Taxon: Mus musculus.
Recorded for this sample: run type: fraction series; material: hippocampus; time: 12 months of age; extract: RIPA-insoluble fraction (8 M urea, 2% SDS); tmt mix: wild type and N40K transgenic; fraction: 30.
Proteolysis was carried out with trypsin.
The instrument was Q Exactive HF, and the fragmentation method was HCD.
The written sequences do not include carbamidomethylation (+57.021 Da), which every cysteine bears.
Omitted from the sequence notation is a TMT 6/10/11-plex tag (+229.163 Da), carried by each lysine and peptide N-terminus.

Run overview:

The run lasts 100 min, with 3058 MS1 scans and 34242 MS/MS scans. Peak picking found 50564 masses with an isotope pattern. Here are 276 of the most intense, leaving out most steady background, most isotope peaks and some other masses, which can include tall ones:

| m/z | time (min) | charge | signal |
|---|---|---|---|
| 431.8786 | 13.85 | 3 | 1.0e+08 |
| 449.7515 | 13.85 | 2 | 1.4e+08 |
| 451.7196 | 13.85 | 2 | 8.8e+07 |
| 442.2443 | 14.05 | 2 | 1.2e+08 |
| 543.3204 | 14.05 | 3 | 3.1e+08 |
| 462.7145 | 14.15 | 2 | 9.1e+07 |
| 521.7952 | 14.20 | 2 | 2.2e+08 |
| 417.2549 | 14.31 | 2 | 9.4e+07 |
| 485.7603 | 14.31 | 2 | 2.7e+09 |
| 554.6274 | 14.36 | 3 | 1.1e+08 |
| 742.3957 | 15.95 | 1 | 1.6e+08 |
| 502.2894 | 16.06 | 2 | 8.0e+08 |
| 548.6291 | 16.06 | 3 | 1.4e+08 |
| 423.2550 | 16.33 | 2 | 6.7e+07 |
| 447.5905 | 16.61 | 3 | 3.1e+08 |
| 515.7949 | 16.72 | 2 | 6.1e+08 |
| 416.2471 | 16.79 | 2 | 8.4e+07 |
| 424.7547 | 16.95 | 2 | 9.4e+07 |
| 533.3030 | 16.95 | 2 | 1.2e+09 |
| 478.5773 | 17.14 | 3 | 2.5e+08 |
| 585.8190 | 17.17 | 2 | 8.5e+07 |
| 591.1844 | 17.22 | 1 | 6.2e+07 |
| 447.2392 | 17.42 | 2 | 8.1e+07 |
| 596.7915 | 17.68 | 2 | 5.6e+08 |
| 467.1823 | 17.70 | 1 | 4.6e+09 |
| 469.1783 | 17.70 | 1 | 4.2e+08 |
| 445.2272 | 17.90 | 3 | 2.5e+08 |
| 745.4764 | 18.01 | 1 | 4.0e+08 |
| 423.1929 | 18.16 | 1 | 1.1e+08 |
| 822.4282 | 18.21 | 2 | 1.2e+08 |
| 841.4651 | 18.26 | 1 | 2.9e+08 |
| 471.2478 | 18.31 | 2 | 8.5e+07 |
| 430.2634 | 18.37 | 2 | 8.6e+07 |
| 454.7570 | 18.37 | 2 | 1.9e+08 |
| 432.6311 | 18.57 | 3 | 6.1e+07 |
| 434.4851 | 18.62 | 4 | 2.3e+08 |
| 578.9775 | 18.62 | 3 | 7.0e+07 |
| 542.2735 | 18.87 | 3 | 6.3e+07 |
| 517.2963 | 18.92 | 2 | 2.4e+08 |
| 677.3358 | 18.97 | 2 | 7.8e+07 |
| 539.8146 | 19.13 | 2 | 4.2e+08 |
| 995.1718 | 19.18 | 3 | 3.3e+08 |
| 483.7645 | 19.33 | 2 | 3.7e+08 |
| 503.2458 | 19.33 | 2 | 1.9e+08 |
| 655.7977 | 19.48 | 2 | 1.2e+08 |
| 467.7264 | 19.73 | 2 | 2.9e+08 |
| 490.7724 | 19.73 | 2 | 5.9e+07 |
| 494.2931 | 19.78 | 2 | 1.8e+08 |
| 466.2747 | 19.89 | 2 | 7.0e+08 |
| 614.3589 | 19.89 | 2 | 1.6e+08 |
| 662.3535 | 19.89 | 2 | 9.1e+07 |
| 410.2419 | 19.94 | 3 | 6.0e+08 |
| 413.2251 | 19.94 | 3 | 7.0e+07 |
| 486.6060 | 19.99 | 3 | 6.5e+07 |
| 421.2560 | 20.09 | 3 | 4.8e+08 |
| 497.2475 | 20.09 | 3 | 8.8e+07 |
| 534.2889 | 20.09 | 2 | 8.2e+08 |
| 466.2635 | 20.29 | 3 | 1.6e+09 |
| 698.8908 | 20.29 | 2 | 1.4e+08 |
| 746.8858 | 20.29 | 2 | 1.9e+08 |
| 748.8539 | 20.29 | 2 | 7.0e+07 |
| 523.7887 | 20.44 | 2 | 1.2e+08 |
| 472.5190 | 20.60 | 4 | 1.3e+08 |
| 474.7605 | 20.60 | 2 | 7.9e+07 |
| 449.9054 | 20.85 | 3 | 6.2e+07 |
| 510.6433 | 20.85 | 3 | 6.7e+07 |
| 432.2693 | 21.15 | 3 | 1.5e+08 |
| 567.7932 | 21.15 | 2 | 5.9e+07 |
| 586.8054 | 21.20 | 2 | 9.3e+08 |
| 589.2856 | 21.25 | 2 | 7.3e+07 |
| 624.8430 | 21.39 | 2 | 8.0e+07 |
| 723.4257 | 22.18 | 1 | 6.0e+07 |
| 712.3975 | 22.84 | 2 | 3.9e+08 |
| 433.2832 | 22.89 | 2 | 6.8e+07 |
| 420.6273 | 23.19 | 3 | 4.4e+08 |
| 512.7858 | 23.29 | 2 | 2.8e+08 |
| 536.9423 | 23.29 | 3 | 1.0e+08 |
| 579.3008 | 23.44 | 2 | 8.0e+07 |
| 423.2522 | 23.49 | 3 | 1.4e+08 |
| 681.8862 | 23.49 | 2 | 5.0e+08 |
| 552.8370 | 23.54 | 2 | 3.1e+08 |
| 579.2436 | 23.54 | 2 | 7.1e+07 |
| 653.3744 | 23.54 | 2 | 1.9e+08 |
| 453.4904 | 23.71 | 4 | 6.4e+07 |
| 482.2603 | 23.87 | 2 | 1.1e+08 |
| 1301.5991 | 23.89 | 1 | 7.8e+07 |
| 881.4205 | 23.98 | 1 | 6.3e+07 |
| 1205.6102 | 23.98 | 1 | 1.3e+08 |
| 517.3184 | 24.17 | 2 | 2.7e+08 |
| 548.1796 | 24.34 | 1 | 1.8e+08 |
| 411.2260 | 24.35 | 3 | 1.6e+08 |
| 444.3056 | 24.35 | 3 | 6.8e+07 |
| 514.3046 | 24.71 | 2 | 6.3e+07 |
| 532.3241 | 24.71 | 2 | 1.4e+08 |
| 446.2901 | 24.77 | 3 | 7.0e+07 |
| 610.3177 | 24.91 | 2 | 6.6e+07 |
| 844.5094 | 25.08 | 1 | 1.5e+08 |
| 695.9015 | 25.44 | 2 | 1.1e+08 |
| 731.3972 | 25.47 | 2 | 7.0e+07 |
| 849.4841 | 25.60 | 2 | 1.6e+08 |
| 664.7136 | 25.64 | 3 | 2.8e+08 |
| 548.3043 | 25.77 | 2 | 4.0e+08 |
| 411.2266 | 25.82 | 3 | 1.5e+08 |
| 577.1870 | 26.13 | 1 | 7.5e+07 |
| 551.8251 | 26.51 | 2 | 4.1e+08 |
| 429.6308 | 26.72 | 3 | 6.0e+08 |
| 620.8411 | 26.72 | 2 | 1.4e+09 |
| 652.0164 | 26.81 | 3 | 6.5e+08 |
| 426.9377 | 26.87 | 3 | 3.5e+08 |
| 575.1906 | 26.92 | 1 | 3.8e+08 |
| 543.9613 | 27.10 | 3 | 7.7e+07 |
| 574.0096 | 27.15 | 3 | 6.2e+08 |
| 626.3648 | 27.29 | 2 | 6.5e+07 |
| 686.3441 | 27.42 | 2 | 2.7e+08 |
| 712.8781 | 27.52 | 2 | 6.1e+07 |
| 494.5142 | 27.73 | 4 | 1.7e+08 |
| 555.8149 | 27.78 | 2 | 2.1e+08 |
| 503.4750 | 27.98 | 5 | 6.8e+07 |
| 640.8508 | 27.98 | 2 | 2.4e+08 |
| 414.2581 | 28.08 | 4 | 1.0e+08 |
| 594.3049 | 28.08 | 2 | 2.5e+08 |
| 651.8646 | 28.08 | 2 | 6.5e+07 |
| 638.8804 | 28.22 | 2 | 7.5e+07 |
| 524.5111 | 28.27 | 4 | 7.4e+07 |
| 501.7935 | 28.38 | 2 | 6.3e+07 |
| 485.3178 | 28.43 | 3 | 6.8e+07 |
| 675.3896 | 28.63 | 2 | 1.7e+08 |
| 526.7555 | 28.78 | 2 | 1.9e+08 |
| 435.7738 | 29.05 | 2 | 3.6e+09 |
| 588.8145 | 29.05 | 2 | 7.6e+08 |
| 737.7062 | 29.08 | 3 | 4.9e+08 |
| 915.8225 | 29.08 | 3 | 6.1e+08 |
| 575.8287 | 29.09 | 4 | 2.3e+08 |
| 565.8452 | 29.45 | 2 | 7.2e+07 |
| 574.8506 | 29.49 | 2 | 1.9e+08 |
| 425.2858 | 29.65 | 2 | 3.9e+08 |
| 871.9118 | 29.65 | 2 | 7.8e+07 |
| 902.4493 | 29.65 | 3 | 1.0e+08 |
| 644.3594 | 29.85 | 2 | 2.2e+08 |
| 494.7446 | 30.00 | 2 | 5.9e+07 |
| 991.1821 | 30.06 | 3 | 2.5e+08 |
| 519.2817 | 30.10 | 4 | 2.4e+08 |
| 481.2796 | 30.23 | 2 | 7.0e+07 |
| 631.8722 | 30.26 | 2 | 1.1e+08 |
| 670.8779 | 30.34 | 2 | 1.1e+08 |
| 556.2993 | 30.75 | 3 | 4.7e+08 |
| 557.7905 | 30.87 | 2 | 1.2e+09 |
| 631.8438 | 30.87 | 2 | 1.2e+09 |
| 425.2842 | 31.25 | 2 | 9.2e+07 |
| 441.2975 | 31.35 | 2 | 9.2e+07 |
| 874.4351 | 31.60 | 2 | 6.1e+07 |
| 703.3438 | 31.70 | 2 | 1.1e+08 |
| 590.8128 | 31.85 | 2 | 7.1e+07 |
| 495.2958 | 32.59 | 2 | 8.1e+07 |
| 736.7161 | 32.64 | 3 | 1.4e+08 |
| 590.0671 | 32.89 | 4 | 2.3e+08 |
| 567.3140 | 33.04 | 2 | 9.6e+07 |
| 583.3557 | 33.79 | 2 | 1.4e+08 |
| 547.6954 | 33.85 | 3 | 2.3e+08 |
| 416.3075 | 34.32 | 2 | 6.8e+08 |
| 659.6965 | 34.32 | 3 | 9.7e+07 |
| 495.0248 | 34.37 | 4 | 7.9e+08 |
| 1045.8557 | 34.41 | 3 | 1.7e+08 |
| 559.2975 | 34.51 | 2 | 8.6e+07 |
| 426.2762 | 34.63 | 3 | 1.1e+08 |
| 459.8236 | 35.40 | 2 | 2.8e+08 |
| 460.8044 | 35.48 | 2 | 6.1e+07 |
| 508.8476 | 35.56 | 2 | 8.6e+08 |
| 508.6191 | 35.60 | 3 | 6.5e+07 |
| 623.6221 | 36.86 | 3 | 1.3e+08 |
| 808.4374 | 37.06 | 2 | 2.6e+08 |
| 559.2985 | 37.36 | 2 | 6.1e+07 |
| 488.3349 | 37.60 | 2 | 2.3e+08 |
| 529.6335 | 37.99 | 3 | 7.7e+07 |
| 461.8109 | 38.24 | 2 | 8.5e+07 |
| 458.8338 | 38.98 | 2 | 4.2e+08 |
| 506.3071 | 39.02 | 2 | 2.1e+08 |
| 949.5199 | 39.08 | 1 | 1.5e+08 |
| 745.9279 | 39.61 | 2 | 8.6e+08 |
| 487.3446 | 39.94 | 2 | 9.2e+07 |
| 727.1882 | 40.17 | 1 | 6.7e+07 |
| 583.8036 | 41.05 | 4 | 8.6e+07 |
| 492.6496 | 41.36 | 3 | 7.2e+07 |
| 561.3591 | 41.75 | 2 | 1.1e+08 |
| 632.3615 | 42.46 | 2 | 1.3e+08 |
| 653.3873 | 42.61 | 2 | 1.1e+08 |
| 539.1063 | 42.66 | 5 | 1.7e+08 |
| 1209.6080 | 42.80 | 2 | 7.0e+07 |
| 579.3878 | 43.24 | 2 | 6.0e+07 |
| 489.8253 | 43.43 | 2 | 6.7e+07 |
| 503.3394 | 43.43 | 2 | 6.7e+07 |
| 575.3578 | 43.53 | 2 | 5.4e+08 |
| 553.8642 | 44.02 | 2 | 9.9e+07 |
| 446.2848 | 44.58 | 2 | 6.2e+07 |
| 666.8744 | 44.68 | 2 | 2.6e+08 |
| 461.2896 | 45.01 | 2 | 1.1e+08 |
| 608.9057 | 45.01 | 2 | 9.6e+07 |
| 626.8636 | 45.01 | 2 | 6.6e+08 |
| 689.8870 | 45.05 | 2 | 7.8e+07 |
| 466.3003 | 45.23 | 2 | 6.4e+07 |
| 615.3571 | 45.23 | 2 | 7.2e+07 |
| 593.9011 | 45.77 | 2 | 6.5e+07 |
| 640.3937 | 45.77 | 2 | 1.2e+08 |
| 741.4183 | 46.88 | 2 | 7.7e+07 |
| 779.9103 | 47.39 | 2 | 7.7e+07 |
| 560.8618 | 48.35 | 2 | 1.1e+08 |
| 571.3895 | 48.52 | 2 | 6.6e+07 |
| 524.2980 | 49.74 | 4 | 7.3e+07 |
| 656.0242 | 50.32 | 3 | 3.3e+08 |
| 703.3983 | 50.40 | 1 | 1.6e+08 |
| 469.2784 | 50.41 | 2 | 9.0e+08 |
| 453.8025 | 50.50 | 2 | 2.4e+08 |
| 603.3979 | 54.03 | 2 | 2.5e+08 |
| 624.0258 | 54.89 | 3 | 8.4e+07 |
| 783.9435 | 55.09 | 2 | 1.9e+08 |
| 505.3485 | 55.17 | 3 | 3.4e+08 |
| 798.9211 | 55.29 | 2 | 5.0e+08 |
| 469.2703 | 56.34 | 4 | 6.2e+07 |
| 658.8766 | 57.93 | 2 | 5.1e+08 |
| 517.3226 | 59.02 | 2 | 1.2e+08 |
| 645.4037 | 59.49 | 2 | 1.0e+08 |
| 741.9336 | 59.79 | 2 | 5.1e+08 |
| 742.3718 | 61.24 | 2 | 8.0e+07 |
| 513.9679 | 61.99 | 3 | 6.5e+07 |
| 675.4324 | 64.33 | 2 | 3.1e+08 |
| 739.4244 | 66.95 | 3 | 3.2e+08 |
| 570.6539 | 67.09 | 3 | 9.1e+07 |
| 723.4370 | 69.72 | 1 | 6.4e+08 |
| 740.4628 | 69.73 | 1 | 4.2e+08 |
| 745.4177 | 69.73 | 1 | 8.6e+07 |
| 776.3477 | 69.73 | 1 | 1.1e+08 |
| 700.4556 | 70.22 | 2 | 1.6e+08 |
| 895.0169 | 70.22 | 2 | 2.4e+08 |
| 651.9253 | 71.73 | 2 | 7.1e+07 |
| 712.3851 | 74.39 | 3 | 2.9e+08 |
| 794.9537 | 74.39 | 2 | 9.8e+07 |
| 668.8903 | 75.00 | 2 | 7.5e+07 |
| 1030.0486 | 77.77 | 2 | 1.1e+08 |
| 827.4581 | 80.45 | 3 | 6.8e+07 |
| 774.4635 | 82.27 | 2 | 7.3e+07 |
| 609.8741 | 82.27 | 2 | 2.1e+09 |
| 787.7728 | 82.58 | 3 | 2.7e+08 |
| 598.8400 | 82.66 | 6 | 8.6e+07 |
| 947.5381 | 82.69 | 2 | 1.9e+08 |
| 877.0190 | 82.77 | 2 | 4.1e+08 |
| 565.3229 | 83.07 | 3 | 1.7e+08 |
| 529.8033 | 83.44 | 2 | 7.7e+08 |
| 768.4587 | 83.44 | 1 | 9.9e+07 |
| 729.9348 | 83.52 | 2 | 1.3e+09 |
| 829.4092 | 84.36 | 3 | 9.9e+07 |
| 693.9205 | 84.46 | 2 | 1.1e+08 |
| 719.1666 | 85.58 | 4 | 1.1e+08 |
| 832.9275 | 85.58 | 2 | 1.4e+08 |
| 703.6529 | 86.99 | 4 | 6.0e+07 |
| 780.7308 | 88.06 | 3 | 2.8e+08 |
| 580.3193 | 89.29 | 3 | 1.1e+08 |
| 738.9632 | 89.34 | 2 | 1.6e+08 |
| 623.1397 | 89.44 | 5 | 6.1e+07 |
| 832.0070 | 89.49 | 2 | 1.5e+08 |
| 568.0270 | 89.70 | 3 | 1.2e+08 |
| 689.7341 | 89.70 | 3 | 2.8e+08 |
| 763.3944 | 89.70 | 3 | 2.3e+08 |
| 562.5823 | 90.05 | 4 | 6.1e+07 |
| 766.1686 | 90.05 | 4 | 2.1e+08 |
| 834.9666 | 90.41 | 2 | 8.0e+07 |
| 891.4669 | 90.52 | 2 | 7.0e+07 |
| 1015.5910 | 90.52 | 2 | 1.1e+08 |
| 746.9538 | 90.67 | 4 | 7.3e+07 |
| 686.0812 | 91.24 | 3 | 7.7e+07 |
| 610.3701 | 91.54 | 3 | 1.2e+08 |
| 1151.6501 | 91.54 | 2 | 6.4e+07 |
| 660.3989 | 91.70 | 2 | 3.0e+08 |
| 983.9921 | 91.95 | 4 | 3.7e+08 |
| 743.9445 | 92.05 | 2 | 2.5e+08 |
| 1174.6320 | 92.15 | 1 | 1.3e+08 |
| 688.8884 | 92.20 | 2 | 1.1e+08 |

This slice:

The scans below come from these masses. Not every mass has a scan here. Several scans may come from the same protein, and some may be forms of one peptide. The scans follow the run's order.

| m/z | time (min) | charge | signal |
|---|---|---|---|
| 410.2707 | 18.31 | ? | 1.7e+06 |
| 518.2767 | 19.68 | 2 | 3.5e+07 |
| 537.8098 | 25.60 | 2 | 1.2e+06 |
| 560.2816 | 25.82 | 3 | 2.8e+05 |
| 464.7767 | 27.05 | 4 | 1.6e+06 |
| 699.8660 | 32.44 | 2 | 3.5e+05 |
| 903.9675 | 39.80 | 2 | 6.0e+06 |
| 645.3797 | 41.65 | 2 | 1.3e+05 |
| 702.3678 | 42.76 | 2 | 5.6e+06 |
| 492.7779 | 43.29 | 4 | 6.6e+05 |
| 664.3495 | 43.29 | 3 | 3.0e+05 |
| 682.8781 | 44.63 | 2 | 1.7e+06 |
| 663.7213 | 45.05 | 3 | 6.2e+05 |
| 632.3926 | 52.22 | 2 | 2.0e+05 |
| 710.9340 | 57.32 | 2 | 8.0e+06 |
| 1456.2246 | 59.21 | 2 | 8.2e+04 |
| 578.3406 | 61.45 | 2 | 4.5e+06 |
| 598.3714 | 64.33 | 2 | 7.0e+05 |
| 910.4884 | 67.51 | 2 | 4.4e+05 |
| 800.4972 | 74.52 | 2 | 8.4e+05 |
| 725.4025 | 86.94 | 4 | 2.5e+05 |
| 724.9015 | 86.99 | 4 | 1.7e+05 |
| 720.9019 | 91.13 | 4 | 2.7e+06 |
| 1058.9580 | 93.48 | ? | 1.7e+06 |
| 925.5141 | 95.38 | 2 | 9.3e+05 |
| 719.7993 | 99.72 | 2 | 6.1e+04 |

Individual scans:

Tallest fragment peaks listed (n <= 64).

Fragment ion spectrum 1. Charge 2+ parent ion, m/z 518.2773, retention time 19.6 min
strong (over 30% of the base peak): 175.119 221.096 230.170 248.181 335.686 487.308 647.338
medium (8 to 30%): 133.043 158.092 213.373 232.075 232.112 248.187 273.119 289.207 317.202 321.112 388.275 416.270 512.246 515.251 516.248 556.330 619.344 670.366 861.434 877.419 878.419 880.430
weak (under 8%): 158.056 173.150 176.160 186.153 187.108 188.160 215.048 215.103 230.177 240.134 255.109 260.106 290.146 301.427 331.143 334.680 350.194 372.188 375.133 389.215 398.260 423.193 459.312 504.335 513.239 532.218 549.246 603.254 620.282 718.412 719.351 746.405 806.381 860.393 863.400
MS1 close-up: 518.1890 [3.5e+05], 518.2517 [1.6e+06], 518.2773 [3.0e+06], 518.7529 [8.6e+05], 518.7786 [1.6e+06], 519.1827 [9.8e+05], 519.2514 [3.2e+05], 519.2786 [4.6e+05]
Peak annotations: 175.12 = y(1) +R; 290.15 = y(2) +D; 389.22 = y(3) +V; 549.25 = y(4) +C; 620.28 = y(5) +A; 719.35 = y(6) +V; 317.20 = b(1) +S; 416.27 = b(2) +V; 487.31 = b(3) +A; 647.34 = b(4) +C; 746.41 = b(5) +V; 861.43 = b(6) +D; 158.09 = y(1)-NH3; 273.12 = y(2)-NH3; 372.19 = y(3)-NH3; 532.22 = y(4)-NH3; 603.25 = y(5)-NH3; 398.26 = b(2)-H2O; 289.21 = a(1); 388.28 = a(2); 459.31 = a(3); 619.34 = a(4); 718.41 = a(5); 331.14 = internal VAC; 375.13 = internal CVD; 133.04 = imm. C(cam); 230.17 = cleaved tag
Call: SVACVDR
Confidence in the match: 0.99
From: Cartilage acidic protein 1 (Crtac1, Q8R555)

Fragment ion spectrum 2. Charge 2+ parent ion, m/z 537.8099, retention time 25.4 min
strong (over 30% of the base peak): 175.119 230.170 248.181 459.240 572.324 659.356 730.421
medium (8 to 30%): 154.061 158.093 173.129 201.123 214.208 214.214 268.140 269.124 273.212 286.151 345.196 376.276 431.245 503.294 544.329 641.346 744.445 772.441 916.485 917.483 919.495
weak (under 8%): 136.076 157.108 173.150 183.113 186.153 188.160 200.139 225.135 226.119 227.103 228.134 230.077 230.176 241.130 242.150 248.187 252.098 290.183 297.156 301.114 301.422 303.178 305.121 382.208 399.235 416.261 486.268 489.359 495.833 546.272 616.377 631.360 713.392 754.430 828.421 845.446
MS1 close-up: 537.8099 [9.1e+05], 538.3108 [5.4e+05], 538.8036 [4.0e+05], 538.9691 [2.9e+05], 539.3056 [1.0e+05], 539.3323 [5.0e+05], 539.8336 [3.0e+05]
Peak annotations: 175.12 = y(1) +R; 303.18 = y(2) +Q; 416.26 = y(3) +L; 503.29 = y(4) +S; 616.38 = y(5) +I; 730.42 = y(6) +N; 345.20 = b(1) +D; 459.24 = b(2) +N; 572.32 = b(3) +I; 659.36 = b(4) +S; 772.44 = b(5) +L; 157.11 = y(1)-H2O; 158.09 = y(1)-NH3; 286.15 = y(2)-NH3; 399.24 = y(3)-NH3; 486.27 = y(4)-NH3; 713.39 = y(6)-NH3; 641.35 = b(4)-H2O; 754.43 = b(5)-H2O; 431.25 = a(2); 544.33 = a(3); 631.36 = a(4); 744.45 = a(5); 173.13 = internal IS-CO; 183.11 = internal IS-H2O; 200.14 = internal NI-CO; 201.12 = internal IS; 228.13 = internal NI; 242.15 = internal LQ; 230.17 = cleaved tag
Call: DNISLQR
Confidence in the match: 0.99
From: U3 small nucleolar RNA-associated protein 4 homolog (Utp4, Q8R2N2)

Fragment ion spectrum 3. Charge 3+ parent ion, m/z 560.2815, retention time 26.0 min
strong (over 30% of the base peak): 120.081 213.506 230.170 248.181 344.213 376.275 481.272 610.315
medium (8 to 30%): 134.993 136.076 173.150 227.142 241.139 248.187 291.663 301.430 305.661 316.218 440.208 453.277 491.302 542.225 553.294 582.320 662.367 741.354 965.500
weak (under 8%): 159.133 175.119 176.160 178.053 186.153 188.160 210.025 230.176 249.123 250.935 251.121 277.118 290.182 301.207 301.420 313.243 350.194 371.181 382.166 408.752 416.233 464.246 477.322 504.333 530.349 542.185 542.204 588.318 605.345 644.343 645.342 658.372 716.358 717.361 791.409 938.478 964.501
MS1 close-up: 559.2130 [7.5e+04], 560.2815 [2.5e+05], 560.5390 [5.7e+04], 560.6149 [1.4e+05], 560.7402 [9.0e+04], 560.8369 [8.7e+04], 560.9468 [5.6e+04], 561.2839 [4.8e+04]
Peak annotations: 376.28 = y(1) +K; 491.30 = y(2) +D; 605.35 = y(3) +N; 662.37 = y(4) +G; 791.41 = y(5) +E; 938.48 = y(6) +F; 344.21 = b(1) +N; 481.27 = b(2) +H; 241.14 = b(2)²⁺; 610.32 = b(3) +E; 305.66 = b(3)²⁺; 741.35 = b(4) +M; 371.18 = b(4)²⁺; 588.32 = y(3)-NH3; 645.34 = y(4)-NH3; 464.25 = b(2)-NH3; 316.22 = a(1); 453.28 = a(2); 582.32 = a(3); 249.12 = internal FE-CO; 277.12 = internal FE; 120.08 = imm. F; 230.17 = cleaved tag
Call: NHEMFEGNDK
Confidence in the match: 0.99
From: Glutamate receptor 4 (Gria4, Q9Z2W8)

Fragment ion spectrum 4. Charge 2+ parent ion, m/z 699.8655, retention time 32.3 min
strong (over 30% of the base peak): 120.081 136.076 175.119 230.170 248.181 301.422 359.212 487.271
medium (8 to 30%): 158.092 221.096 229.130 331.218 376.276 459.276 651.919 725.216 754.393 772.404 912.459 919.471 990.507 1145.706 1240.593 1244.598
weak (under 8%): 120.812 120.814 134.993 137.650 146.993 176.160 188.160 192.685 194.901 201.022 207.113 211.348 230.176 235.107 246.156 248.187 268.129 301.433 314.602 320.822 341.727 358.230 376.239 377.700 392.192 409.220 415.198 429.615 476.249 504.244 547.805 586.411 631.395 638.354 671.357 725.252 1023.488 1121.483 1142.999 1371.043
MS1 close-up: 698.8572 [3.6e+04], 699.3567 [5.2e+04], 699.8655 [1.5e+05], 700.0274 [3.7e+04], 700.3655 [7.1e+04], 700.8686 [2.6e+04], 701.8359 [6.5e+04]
Peak annotations: 175.12 = y(1) +R; 246.16 = y(2) +A; 409.22 = y(3) +Y; 912.46 = y(8); 359.21 = b(1) +E; 487.27 = b(2) +Q; 671.36 = b(4) +PS; 772.40 = b(5) +T; 919.47 = b(6) +F; 990.51 = b(7) +A; 158.09 = y(1)-NH3; 229.13 = y(2)-NH3; 392.19 = y(3)-NH3; 1023.49 = y(9)-NH3; 754.39 = b(5)-H2O; 331.22 = a(1); 459.28 = a(2); 207.11 = internal AY-CO; 235.11 = internal AY; 504.24 = internal PSTFA; 120.08 = imm. F; 136.08 = imm. Y; 230.17 = cleaved tag
Call: EQPSTFAYAR
Confidence in the match: 0.99
From: Mitochondrial 2-oxodicarboxylate carrier (Slc25a21, Q8BZ09)

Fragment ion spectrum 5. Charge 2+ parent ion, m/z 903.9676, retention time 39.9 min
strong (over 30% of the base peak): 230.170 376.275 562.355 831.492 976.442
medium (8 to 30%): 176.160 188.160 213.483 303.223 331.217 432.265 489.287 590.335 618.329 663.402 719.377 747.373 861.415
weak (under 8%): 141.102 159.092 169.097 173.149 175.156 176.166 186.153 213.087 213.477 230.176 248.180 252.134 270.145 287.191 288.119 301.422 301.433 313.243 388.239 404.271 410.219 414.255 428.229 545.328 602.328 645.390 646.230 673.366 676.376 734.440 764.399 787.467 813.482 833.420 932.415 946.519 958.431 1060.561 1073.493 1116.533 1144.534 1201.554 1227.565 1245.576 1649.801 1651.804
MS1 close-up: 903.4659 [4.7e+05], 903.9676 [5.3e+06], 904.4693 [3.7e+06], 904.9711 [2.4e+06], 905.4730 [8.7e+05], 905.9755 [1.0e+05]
Peak annotations: 376.28 = y(1) +K; 562.36 = y(2) +W; 663.40 = y(3) +T; 734.44 = y(4) +A; 831.49 = y(5) +P; 946.52 = y(6) +D; 1060.56 = y(7) +N; 331.22 = b(1) +T; 432.27 = b(2) +T; 489.29 = b(3) +G; 618.33 = b(4) +E; 747.37 = b(5) +E; 861.42 = b(6) +N; 976.44 = b(7) +D; 1073.49 = b(8) +P; 1144.53 = b(9) +A; 1245.58 = b(10) +T; 545.33 = y(2)-NH3; 645.39 = y(3)-H2O; 813.48 = y(5)-H2O; 414.26 = b(2)-H2O; 958.43 = b(7)-H2O; 1227.57 = b(10)-H2O; 303.22 = a(1); 404.27 = a(2); 590.34 = a(4); 719.38 = a(5); 833.42 = a(6); 1116.53 = a(9); 141.10 = internal PA-CO; 169.10 = internal PA; 213.09 = internal DP; 252.13 = internal PAT-H2O; 270.15 = internal PAT; 288.12 = internal TGE; 159.09 = imm. W; 230.17 = cleaved tag
Call: TTGEENDPATWK
Confidence in the match: 0.99
From: Isoform 6 of Dynamin-1-like protein (Dnm1l, Q8K1M6-6)

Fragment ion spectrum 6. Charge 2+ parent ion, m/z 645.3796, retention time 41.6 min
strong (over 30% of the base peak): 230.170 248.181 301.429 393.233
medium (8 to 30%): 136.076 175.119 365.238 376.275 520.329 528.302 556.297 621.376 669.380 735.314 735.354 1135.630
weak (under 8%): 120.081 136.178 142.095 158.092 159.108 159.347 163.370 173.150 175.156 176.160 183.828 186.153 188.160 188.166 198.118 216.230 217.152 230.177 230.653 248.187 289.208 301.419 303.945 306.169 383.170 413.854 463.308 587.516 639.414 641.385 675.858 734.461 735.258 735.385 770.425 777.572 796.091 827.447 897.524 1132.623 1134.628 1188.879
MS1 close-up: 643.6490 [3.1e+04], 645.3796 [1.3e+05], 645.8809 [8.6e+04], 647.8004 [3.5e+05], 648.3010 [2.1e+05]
Peak annotations: 376.28 = y(1) +K; 463.31 = y(2) +S; 520.33 = y(3) +G; 621.38 = y(4) +T; 734.46 = y(5) +L; 897.52 = y(6) +Y; 393.23 = b(1) +Y; 556.30 = b(2) +Y; 669.38 = b(3) +L; 770.43 = b(4) +T; 827.45 = b(5) +G; 365.24 = a(1); 528.30 = a(2); 641.39 = a(3); 136.08 = imm. Y; 230.17 = cleaved tag
Call: YYLTGSK
Confidence in the match: 0.99
From: Cadherin 19, type 2 (Cdh19, E9Q3A7)

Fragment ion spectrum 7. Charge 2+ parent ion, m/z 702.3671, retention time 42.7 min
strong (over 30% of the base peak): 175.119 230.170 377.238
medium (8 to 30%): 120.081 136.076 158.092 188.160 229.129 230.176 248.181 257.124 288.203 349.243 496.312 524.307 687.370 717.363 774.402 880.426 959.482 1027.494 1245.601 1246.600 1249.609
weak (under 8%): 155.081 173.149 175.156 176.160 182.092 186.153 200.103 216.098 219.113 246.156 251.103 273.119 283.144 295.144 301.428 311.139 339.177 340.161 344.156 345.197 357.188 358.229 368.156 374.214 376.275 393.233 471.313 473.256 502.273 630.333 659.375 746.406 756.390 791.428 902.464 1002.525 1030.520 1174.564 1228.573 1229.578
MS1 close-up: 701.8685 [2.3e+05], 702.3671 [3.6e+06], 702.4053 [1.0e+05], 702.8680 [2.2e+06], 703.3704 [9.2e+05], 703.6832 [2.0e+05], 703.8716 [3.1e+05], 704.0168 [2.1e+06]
Peak annotations: 175.12 = y(1) +R; 246.16 = y(2) +A; 374.21 = y(3) +Q; 502.27 = y(5) +GA; 630.33 = y(6) +Q; 717.36 = y(7) +S; 880.43 = y(8) +Y; 1027.49 = y(9) +F; 377.24 = b(1) +F; 524.31 = b(2) +F; 687.37 = b(3) +Y; 774.40 = b(4) +S; 902.46 = b(5) +Q; 959.48 = b(6) +G; 1030.52 = b(7) +A; 158.09 = y(1)-NH3; 229.13 = y(2)-NH3; 357.19 = y(3)-NH3; 756.39 = b(4)-H2O; 349.24 = a(1); 496.31 = a(2); 659.38 = a(3); 746.41 = a(4); 1002.53 = a(7); 200.10 = internal AQ; 216.10 = internal SQ; 251.10 = internal YS; 257.12 = internal QGA; 273.12 = internal SQG; 283.14 = internal FY-CO; 311.14 = internal FY; 344.16 = internal SQGA; 120.08 = imm. F; 136.08 = imm. Y; 230.17 = cleaved tag
Call: FFYSQGAQAR
Confidence in the match: 0.99
From: Phosphatase and actin regulator 1 (Phactr1, Q2M3X8)

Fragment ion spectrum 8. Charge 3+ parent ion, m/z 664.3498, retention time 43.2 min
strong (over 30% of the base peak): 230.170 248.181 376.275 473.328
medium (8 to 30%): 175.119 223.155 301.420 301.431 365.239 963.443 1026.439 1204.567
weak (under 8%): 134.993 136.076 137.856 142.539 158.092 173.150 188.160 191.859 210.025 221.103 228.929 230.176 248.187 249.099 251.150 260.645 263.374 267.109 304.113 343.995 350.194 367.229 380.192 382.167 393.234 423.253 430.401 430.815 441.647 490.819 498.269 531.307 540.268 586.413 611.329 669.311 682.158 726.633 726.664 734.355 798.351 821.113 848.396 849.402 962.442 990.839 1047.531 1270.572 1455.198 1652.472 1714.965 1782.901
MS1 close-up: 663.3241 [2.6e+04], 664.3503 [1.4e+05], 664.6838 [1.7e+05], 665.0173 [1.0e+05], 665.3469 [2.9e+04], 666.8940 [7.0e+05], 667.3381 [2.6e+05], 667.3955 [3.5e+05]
Peak annotations: 376.28 = y(1) +K; 473.33 = y(2) +P; 586.41 = y(3) +I; 393.23 = b(1) +Y; 540.27 = b(2) +M[+15.9949]; 669.31 = b(3) +E; 798.35 = b(4) +E; 1026.44 = b(6) +NN; 734.36 = b(4)-CH4SO; 848.40 = b(5)-CH4SO; 962.44 = b(6)-CH4SO; 1204.57 = b(8)-CH4SO; 365.24 = a(1); 380.19 = internal LEH; 136.08 = imm. Y; 230.17 = cleaved tag
Call: YM[+15.9949]EENNLEHIPK
Confidence in the match: 0.99
From: Oxysterol-binding protein-related protein 6 (Osbpl6, Q8BXR9)

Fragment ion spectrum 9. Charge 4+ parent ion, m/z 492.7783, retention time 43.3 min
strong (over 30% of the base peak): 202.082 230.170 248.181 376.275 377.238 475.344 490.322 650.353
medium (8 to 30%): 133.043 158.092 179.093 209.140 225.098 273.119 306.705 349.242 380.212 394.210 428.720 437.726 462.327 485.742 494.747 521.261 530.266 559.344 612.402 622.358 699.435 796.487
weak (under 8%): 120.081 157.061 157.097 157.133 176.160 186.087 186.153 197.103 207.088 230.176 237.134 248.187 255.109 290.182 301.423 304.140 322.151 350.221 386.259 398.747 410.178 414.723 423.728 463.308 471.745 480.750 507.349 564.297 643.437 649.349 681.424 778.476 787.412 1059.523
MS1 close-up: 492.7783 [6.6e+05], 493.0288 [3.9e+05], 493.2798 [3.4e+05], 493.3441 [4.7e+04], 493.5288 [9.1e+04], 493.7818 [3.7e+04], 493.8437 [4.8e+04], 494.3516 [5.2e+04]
Peak annotations: 376.28 = y(1) +K; 475.34 = y(2) +V; 612.40 = y(3) +H; 306.71 = y(3)²⁺; 699.44 = y(4) +S; 350.22 = y(4)²⁺; 796.49 = y(5) +P; 398.75 = y(5)²⁺; 377.24 = b(1) +F; 490.32 = b(2) +L; 650.35 = b(3) +C; 787.41 = b(4) +H; 394.21 = b(4)²⁺; 437.73 = b(5)²⁺ +S; 494.75 = b(6)²⁺ +N; 1059.52 = b(7) +A; 530.27 = b(7)²⁺; 681.42 = y(4)-H2O; 778.48 = y(5)-H2O; 428.72 = b(5)-H2O²⁺; 485.74 = b(6)-H2O²⁺; 521.26 = b(7)-H2O²⁺; 349.24 = a(1); 462.33 = a(2); 622.36 = a(3); 158.09 = internal NA-CO; 186.09 = internal NA; 197.10 = internal HS-CO; 202.08 = internal SN; 207.09 = internal HS-H2O; 209.14 = internal HV-CO; 225.10 = internal HS; 237.13 = internal HV; 255.11 = internal SNA-H2O; 273.12 = internal SNA; 304.14 = internal PSH-H2O; 322.15 = internal PSH; 410.18 = internal HSNA; 120.08 = imm. F; 133.04 = imm. C(cam); 230.17 = cleaved tag
Call: FLCHSNALPSHVK
Confidence in the match: 0.99
From: NEDD4-like E3 ubiquitin-protein ligase WWP2 (Wwp2, Q9DBH0)

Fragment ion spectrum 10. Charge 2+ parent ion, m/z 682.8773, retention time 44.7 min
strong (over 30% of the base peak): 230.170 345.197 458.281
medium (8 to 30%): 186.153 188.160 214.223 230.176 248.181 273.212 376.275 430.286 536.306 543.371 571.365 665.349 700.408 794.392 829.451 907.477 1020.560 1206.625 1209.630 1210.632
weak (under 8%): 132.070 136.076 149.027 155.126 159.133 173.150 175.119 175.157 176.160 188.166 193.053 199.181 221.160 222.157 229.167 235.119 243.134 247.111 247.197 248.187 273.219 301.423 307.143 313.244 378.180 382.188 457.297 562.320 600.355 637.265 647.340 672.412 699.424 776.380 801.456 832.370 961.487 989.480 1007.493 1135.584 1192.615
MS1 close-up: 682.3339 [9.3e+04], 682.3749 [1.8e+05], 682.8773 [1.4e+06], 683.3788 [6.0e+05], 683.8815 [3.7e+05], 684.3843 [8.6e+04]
Peak annotations: 376.28 = y(1) +K; 536.31 = y(2) +C; 665.35 = y(3) +E; 794.39 = y(4) +E; 907.48 = y(5) +L; 1020.56 = y(6) +L; 345.20 = b(1) +D; 458.28 = b(2) +L; 571.37 = b(3) +L; 700.41 = b(4) +E; 829.45 = b(5) +E; 989.48 = b(6) +C; 647.34 = y(3)-H2O; 776.38 = y(4)-H2O; 430.29 = a(2); 543.37 = a(3); 672.41 = a(4); 801.46 = a(5); 961.49 = a(6); 243.13 = internal LE; 230.17 = cleaved tag
Call: DLLEECK
Confidence in the match: 0.99
From: Ubiquitin carboxyl-terminal hydrolase 7 (Usp7, Q6A4J8)

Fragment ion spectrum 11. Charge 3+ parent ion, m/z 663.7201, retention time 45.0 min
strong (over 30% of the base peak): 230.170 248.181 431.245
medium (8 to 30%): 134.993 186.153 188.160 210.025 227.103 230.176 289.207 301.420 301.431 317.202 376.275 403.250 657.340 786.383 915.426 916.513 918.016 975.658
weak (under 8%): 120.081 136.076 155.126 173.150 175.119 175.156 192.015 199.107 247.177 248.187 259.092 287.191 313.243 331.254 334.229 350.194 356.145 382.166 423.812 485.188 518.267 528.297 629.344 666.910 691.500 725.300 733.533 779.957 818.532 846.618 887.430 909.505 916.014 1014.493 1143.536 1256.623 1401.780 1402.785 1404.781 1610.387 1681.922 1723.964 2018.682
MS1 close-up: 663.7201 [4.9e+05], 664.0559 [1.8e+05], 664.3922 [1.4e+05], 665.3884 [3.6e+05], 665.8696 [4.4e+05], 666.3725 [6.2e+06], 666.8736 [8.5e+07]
Peak annotations: 376.28 = y(1) +K; 733.53 = y(2) +K; 846.62 = y(3) +L; 423.81 = y(3)²⁺; 975.66 = y(4) +E; 666.91 = y(7)²⁺ +EEV; 779.96 = y(9)²⁺ +PE; 317.20 = b(1) +S; 431.25 = b(2) +N; 528.30 = b(3) +P; 657.34 = b(4) +E; 786.38 = b(5) +E; 915.43 = b(6) +E; 1014.49 = b(7) +V; 1143.54 = b(8) +E; 1256.62 = b(9) +L; 289.21 = a(1); 403.25 = a(2); 629.34 = a(4); 887.43 = a(6); 356.15 = internal PEE; 485.19 = internal PEEE; 230.17 = cleaved tag
Call: SNPEEEVELKK
Confidence in the match: 0.99
From: BAG family molecular chaperone regulator 1 (Bag1, Q60739)

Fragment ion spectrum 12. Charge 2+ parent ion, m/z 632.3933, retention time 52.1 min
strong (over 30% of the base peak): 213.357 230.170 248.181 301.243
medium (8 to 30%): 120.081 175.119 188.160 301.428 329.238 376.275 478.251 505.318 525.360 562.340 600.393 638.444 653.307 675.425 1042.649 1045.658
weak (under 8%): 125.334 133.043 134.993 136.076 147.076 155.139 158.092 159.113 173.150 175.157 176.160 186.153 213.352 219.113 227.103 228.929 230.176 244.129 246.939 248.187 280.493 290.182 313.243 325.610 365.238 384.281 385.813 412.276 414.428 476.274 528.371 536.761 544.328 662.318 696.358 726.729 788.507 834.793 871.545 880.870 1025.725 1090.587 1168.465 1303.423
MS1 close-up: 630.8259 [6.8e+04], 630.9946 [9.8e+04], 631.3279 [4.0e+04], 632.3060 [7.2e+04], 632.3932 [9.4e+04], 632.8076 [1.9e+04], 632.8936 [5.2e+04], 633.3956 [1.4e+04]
Peak annotations: 376.28 = y(1) +K; 505.32 = y(2) +E; 562.34 = y(3) +G; 675.43 = y(4) +I; 788.51 = y(5) +L; 329.24 = b(1) +V; 476.27 = b(2) +M[+15.9949]; 544.33 = y(3)-H2O; 871.55 = y(6)-CH4SO; 412.28 = b(2)-CH4SO; 525.36 = b(3)-CH4SO; 638.44 = b(4)-CH4SO; 301.24 = a(1); 600.39 = precursor-CH4SO²⁺; 230.17 = cleaved tag
Call: VM[+15.9949]LIGEK
Confidence in the match: 0.99
From: BAG family molecular chaperone regulator 1 (Bag1, Q60739)

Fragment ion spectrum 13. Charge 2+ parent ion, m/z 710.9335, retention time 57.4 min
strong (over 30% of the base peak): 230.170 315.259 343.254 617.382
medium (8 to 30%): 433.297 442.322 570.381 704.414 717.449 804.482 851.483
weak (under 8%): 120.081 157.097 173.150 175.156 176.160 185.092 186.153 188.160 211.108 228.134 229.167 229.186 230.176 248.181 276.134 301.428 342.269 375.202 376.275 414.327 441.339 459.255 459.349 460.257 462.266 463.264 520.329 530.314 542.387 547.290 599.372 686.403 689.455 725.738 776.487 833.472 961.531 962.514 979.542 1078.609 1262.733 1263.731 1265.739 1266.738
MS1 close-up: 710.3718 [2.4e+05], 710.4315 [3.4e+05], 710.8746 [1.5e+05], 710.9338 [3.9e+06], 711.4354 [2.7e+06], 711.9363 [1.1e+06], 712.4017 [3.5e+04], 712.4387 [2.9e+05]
Peak annotations: 376.28 = y(1) +K; 433.30 = y(2) +G; 520.33 = y(3) +S; 617.38 = y(4) +P; 704.41 = y(5) +S; 851.48 = y(6) +F; 979.54 = y(7) +Q; 1078.61 = y(8) +V; 343.25 = b(1) +I; 442.32 = b(2) +V; 570.38 = b(3) +Q; 717.45 = b(4) +F; 804.48 = b(5) +S; 599.37 = y(4)-H2O; 686.40 = y(5)-H2O; 833.47 = y(6)-H2O; 961.53 = y(7)-H2O; 962.51 = y(7)-NH3; 315.26 = a(1); 414.33 = a(2); 542.39 = a(3); 689.46 = a(4); 776.49 = a(5); 157.10 = internal SP-CO; 185.09 = internal SP; 228.13 = internal VQ; 276.13 = internal QF; 375.20 = internal VQF; 120.08 = imm. F; 230.17 = cleaved tag
Call: IVQFSPSGK
Confidence in the match: 0.99
From: Peptidyl-glycine alpha-amidating monooxygenase (Pam, P97467)

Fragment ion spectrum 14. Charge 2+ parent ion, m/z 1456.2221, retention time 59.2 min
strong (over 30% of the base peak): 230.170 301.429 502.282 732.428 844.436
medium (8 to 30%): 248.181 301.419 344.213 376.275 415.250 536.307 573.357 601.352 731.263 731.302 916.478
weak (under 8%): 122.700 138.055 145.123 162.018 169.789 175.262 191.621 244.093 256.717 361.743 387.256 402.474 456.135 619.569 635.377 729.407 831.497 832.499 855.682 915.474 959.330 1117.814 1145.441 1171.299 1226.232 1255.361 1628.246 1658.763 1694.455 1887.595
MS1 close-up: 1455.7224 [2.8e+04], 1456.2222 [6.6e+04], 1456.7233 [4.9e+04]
Peak annotations: 376.28 = y(1) +K; 536.31 = y(2) +C; 635.38 = y(3) +V; 732.43 = y(4) +P; 831.50 = y(5) +V; 344.21 = b(1) +N; 415.25 = b(2) +A; 502.28 = b(3) +S; 601.35 = b(4) +V; 729.41 = b(5) +Q; 844.44 = b(6) +D; 915.47 = b(7) +A; 387.26 = a(2); 573.36 = a(4); 244.09 = internal QD; 230.17 = cleaved tag; 832.50 = y(5)+i; 916.48 = b(7)+i
Call: NASVQDAATNSTAFNENDVPVCK via the M+1 peak
Confidence in the match: 0.95
From: Band 4.1-like protein 5 (Epb41l5, Q8BGS1)

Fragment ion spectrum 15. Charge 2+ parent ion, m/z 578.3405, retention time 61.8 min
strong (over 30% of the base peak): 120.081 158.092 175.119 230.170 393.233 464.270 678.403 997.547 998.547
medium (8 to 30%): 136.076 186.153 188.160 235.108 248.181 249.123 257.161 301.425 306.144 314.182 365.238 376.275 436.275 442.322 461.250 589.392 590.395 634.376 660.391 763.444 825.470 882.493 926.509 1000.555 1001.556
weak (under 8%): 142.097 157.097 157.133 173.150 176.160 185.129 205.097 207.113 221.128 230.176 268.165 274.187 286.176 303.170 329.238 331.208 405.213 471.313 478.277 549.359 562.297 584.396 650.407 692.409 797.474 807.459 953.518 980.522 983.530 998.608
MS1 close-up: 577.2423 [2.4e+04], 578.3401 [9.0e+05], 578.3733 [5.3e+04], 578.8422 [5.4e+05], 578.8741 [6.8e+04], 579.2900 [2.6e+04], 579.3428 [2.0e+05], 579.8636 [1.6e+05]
Peak annotations: 175.12 = y(1) +R; 274.19 = y(2) +V; 331.21 = y(3) +G; 478.28 = y(4) +F; 692.41 = y(6) +LT; 763.44 = y(7) +A; 393.23 = b(1) +Y; 464.27 = b(2) +A; 678.40 = b(4) +LT; 825.47 = b(5) +F; 882.49 = b(6) +G; 158.09 = y(1)-NH3; 257.16 = y(2)-NH3; 314.18 = y(3)-NH3; 461.25 = y(4)-NH3; 562.30 = y(5)-NH3; 660.39 = b(4)-H2O; 807.46 = b(5)-H2O; 365.24 = a(1); 436.28 = a(2); 549.36 = a(3); 650.41 = a(4); 797.47 = a(5); 157.10 = internal GV; 157.13 = internal AL-CO; 185.13 = internal AL; 205.10 = internal FG; 221.13 = internal TF-CO; 249.12 = internal TF; 268.17 = internal ALT-H2O; 286.18 = internal ALT; 306.14 = internal TFG; 405.21 = internal TFGV; 120.08 = imm. F; 136.08 = imm. Y; 230.17 = cleaved tag
Call: YALTFGVR
Confidence in the match: 0.99
From: Phospholipid-transporting ATPase IA (Atp8a1, P70704)

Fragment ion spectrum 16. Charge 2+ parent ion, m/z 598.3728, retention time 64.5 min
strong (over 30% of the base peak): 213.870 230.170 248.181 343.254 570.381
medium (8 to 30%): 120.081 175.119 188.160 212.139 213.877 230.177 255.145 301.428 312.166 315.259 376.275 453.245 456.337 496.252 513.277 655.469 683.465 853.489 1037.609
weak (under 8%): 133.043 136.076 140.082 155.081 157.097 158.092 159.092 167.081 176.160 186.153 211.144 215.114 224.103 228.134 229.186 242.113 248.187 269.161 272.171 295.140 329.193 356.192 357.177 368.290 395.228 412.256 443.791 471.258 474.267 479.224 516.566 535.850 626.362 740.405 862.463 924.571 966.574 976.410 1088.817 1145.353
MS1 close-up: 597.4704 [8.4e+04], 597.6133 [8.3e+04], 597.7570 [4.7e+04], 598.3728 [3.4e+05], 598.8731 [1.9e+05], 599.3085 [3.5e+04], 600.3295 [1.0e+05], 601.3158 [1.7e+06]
Peak annotations: 175.12 = y(1) +R; 272.17 = y(2) +P; 329.19 = y(3) +G; 513.28 = y(5) +PS; 626.36 = y(6) +L; 740.41 = y(7) +N; 853.49 = y(8) +L; 343.25 = b(1) +L; 456.34 = b(2) +L; 570.38 = b(3) +N; 683.47 = b(4) +L; 924.57 = b(7) +PSG; 158.09 = y(1)-NH3; 255.15 = y(2)-NH3; 312.17 = y(3)-NH3; 496.25 = y(5)-NH3; 315.26 = a(1); 655.47 = a(4); 155.08 = internal GP; 211.14 = internal LP; 224.10 = internal PSG-H2O; 228.13 = internal LN; 242.11 = internal PSG; 230.17 = cleaved tag
Call: LLNLPSGPR
Confidence in the match: 0.99
From: TRAF-type zinc finger domain-containing protein 1 (Trafd1, Q3UDK1)

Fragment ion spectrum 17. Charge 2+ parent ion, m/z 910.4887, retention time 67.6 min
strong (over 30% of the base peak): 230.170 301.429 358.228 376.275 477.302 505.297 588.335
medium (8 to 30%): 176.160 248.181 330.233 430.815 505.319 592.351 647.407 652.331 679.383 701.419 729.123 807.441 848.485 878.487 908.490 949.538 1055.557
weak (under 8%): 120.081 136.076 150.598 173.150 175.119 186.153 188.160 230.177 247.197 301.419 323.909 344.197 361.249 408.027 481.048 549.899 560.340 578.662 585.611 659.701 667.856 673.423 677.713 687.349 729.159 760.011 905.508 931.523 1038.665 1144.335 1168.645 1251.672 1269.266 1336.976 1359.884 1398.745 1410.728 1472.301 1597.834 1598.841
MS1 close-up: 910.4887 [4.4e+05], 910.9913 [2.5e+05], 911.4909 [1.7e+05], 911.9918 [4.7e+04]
Peak annotations: 376.28 = y(1) +K; 505.32 = y(2) +E; 592.35 = y(3) +S; 679.38 = y(4) +S; 807.44 = y(5) +Q; 908.49 = y(6) +T; 1055.56 = y(7) +F; 1168.65 = y(8) +I; 358.23 = b(1) +Q; 505.30 = b(2) +F; 652.33 = b(3) +M[+15.9949]; 1251.67 = y(9)-CH4SO; 1398.75 = y(10)-CH4SO; 588.34 = b(3)-CH4SO; 701.42 = b(4)-CH4SO; 848.49 = b(5)-CH4SO; 949.54 = b(6)-CH4SO; 330.23 = a(1); 477.30 = a(2); 878.49 = precursor-CH4SO²⁺; 120.08 = imm. F; 230.17 = cleaved tag
Call: QFM[+15.9949]IFTQSSEK
Confidence in the match: 0.99
From: DCN1-like protein 1 (Dcun1d1, Q9QZ73)

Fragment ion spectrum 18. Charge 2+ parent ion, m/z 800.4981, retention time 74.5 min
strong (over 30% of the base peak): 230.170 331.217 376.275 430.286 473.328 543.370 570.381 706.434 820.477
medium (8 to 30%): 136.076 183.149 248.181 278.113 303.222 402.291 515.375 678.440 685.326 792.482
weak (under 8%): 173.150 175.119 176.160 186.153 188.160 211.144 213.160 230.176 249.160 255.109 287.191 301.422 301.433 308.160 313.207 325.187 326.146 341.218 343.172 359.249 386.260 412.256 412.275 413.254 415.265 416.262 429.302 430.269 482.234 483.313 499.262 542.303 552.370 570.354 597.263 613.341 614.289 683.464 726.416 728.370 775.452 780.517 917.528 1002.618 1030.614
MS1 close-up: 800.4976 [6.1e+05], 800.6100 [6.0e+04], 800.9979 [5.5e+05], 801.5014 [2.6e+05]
Peak annotations: 376.28 = y(1) +K; 473.33 = y(2) +P; 570.38 = y(3) +P; 683.46 = y(4) +L; 780.52 = y(5) +P; 331.22 = b(1) +T; 430.29 = b(2) +V; 543.37 = b(3) +L; 706.43 = b(4) +Y; 820.48 = b(5) +N; 917.53 = b(6) +P; 1030.61 = b(7) +L; 359.25 = y(1)-NH3; 552.37 = y(3)-H2O; 412.28 = b(2)-H2O; 303.22 = a(1); 402.29 = a(2); 515.38 = a(3); 678.44 = a(4); 792.48 = a(5); 1002.62 = a(7); 183.15 = internal PL-CO; 211.14 = internal PL; 213.16 = internal VL; 278.11 = internal YN; 325.19 = internal NPL; 136.08 = imm. Y; 230.17 = cleaved tag
Call: TVLYNPLPPK
Confidence in the match: 0.99
From: U3 small nucleolar RNA-associated protein 4 homolog (Utp4, Q8R2N2)

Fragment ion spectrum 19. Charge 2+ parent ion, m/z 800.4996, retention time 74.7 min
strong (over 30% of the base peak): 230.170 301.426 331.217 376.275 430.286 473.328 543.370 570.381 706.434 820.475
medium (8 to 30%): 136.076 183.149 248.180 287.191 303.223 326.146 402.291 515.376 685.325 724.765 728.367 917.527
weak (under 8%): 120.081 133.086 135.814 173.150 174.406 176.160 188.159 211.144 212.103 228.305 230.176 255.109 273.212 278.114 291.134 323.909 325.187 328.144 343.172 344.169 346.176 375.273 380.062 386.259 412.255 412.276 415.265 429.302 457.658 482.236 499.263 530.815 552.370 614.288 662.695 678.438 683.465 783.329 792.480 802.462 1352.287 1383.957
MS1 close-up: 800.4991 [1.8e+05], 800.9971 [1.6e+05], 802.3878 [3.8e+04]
Same precursor as scan 18 and at about the same time. Recurring here: that scan's b(3), b(4), b(5), b(6), y(1), y(2), y(3) and y(4).
Peak annotations: 376.28 = y(1) +K; 473.33 = y(2) +P; 570.38 = y(3) +P; 683.47 = y(4) +L; 331.22 = b(1) +T; 430.29 = b(2) +V; 543.37 = b(3) +L; 706.43 = b(4) +Y; 820.48 = b(5) +N; 917.53 = b(6) +P; 552.37 = y(3)-H2O; 412.28 = b(2)-H2O; 802.46 = b(5)-H2O; 303.22 = a(1); 402.29 = a(2); 515.38 = a(3); 678.44 = a(4); 792.48 = a(5); 183.15 = internal PL-CO; 211.14 = internal PL; 212.10 = internal NP; 278.11 = internal YN; 325.19 = internal NPL; 136.08 = imm. Y; 230.17 = cleaved tag
Call: TVLYNPLPPK
Confidence in the match: 0.99
From: U3 small nucleolar RNA-associated protein 4 homolog (Utp4, Q8R2N2)

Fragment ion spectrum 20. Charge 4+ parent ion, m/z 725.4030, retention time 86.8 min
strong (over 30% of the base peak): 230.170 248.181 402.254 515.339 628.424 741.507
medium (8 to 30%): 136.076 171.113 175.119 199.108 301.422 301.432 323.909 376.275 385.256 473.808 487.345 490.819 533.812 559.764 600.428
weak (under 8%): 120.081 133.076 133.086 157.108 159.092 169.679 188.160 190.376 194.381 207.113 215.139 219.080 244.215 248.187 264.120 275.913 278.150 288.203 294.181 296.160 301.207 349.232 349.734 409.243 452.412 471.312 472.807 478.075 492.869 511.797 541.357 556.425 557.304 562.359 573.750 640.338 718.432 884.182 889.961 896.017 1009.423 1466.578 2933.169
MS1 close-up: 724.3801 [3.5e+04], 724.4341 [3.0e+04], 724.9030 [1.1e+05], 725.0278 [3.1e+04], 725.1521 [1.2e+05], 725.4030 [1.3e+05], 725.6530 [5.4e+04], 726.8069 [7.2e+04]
Peak annotations: 175.12 = y(1) +R; 288.20 = y(2) +I; 385.26 = y(3) +P; 541.36 = y(4) +R; 349.23 = y(5)²⁺ +R; 301.21 = b(1) +A; 402.25 = b(2) +T; 515.34 = b(3) +L; 628.42 = b(4) +L; 741.51 = b(5) +L; 157.11 = y(1)-H2O; 511.80 = y(8)-H2O²⁺; 487.35 = a(3); 600.43 = a(4); 278.15 = internal PPT-H2O; 296.16 = internal PPT; 409.24 = internal LPPT; 230.17 = cleaved tag; 349.73 = y(5)²⁺+i
Call: ATLLLPPTLM[+15.9949]AASSEDDIDRRPIR via the M+2 peak
Confidence in the match: 0.60
Could also be: ATLLLP[+15.9949]PTLMAASSEDDIDRRPIR via the M+2 peak (prob. 0.15); ATLLLPP[+15.9949]TLMAASSEDDIDRRPIR via the M+2 peak (prob. 0.15)
Positional isomers that this scan does not fully resolve.
From: Phosphatase and actin regulator 1 (Phactr1, Q2M3X8)

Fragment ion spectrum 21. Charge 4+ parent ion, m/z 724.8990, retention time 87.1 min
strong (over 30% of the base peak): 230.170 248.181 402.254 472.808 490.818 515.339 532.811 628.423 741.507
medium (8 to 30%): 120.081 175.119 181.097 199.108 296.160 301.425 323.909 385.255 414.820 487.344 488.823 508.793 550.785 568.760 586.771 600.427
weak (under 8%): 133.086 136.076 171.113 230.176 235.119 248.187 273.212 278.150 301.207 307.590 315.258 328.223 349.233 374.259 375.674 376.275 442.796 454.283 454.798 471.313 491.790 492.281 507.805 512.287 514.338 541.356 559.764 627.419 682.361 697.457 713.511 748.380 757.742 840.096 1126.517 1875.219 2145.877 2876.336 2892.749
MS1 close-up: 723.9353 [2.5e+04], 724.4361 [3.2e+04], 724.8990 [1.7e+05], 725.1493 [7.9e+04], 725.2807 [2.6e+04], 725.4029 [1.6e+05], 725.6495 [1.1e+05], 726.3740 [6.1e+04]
Peak annotations: 175.12 = y(1) +R; 385.26 = y(3) +PI; 541.36 = y(4) +R; 697.46 = y(5) +R; 349.23 = y(5)²⁺; 301.21 = b(1) +A; 402.25 = b(2) +T; 515.34 = b(3) +L; 628.42 = b(4) +L; 741.51 = b(5) +L; 454.28 = y(7)-H2O²⁺; 512.29 = y(8)-NH3²⁺; 273.21 = a(1); 374.26 = a(2); 487.34 = a(3); 600.43 = a(4); 713.51 = a(5); 278.15 = internal PPT-H2O; 296.16 = internal PPT; 328.22 = internal TLL; 230.17 = cleaved tag
Call: ATLLLPPTLM[+15.9949]AASSEDDIDRRPIR
Confidence in the match: 0.90
From: Phosphatase and actin regulator 1 (Phactr1, Q2M3X8)

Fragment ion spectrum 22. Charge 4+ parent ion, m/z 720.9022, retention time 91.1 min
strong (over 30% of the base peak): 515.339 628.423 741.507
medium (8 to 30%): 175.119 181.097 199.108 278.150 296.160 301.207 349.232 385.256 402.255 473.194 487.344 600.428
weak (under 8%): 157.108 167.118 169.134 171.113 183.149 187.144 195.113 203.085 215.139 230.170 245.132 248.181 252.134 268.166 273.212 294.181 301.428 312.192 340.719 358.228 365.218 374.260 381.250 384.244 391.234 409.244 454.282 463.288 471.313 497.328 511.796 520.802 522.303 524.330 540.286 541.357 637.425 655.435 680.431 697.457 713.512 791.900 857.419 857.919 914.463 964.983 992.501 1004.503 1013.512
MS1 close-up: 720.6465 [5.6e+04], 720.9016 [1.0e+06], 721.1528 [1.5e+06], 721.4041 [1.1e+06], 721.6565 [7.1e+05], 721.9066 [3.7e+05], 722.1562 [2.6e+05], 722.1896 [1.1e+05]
Relative to scan 21, the neutral mass is about 15.99 Da lighter. The peaks in common include that scan's b(3), b(4), b(5), y(1), y(3), y(4), y(5) and y(5)²⁺.
Peak annotations: 175.12 = y(1) +R; 385.26 = y(3) +PI; 541.36 = y(4) +R; 697.46 = y(5) +R; 349.23 = y(5)²⁺; 463.29 = y(7)²⁺ +ID; 520.80 = y(8)²⁺ +D; 301.21 = b(1) +A; 402.26 = b(2) +T; 515.34 = b(3) +L; 628.42 = b(4) +L; 741.51 = b(5) +L; 157.11 = y(1)-H2O; 524.33 = y(4)-NH3; 680.43 = y(5)-NH3; 340.72 = y(5)-NH3²⁺; 454.28 = y(7)-H2O²⁺; 511.80 = y(8)-H2O²⁺; 791.90 = y(14)-H2O²⁺; 857.42 = y(15)-H2O²⁺; 857.92 = y(15)-NH3²⁺; 964.98 = y(17)-NH3²⁺; 1013.51 = y(18)-NH3²⁺; 384.24 = b(2)-H2O; 497.33 = b(3)-H2O; 273.21 = a(1); 374.26 = a(2); 487.34 = a(3); 600.43 = a(4); 713.51 = a(5); 167.12 = internal PP-CO; 171.11 = internal PT-CO; 181.10 = internal PT-H2O; 187.14 = internal TL-CO; 195.11 = internal PP; 199.11 = internal PT; 203.09 = internal MA; 215.14 = internal TL; 245.13 = internal LM; 278.15 = internal PPT-H2O; 294.18 = internal PTL-H2O; 296.16 = internal PPT; 312.19 = internal PTL; 409.24 = internal LPPT; 540.29 = internal PPTLM; 230.17 = cleaved tag
Call: ATLLLPPTLMAASSEDDIDRRPIR
Confidence in the match: 0.90
From: Phosphatase and actin regulator 1 (Phactr1, Q2M3X8)

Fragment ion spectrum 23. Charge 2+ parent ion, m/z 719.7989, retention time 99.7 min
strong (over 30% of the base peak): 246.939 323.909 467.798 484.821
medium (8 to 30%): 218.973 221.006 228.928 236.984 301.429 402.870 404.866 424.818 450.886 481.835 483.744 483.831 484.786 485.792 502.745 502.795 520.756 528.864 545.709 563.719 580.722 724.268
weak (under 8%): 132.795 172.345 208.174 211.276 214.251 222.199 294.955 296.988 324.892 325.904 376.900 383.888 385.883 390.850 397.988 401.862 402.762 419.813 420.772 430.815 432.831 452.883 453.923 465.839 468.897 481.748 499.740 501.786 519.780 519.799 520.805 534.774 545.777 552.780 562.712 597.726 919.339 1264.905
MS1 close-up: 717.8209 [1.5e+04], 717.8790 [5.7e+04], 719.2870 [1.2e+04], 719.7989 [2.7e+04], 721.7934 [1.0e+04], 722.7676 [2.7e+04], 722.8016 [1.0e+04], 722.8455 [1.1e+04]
Peak annotations: none
Call: none found

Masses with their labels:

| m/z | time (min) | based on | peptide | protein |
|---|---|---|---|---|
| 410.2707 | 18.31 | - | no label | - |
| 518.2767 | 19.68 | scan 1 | SVACVDR | Crtac1 |
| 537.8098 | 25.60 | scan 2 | DNISLQR | Utp4 |
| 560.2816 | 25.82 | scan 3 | NHEMFEGNDK | Gria4 |
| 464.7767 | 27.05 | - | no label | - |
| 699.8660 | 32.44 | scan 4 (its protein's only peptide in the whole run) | EQPSTFAYAR | Slc25a21 (rests on one peptide) |
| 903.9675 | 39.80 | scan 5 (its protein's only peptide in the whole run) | TTGEENDPATWK | Dnm1l (rests on one peptide) |
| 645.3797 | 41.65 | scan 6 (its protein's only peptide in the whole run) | YYLTGSK | Cdh19 (rests on one peptide) |
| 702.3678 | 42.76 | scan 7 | FFYSQGAQAR | Phactr1 |
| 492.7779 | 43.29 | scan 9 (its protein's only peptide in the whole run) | FLCHSNALPSHVK | Wwp2 (rests on one peptide) |
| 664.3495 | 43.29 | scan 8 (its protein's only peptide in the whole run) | YM[+15.9949]EENNLEHIPK | Osbpl6 (rests on one peptide) |
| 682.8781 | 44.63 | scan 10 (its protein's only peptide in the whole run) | DLLEECK | Usp7 (rests on one peptide) |
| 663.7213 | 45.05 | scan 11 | SNPEEEVELKK | Bag1 |
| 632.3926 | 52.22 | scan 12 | VM[+15.9949]LIGEK | Bag1 |
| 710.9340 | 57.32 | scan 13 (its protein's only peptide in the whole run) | IVQFSPSGK | Pam (rests on one peptide) |
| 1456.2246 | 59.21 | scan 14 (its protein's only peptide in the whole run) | NASVQDAATNSTAFNENDVPVCK via the M+1 peak | Epb41l5 (rests on one peptide) |
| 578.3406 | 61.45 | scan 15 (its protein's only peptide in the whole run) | YALTFGVR | Atp8a1 (rests on one peptide) |
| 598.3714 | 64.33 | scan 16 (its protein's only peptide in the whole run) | LLNLPSGPR | Trafd1 (rests on one peptide) |
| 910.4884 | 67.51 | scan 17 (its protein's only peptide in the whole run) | QFM[+15.9949]IFTQSSEK | Dcun1d1 (rests on one peptide) |
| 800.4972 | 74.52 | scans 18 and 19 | TVLYNPLPPK | Utp4 |
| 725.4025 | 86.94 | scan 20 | ATLLLPPTLM[+15.9949]AASSEDDIDRRPIR via the M+2 peak (site uncertain) | Phactr1 |
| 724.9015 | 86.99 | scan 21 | ATLLLPPTLM[+15.9949]AASSEDDIDRRPIR | Phactr1 |
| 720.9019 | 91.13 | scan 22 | ATLLLPPTLMAASSEDDIDRRPIR | Phactr1 |
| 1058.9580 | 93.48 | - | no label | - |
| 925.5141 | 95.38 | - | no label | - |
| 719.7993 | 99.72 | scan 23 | no label | - |

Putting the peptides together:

- Scans 2, 18 and 19: 2 peptides of U3 small nucleolar RNA-associated protein 4 homolog (Utp4, Q8R2N2). These scans cover residues 423-429 and 618-627 of its 686 residues.
- Scans 7, 20, 21 and 22: 2 peptides of Phosphatase and actin regulator 1 (Phactr1, Q2M3X8). These scans cover residues 27-36 and 38-61 of its 580 residues.
- Scans 11 and 12: 2 peptides of BAG family molecular chaperone regulator 1 (Bag1, Q60739). These scans cover residues 225-242 of its 355 residues.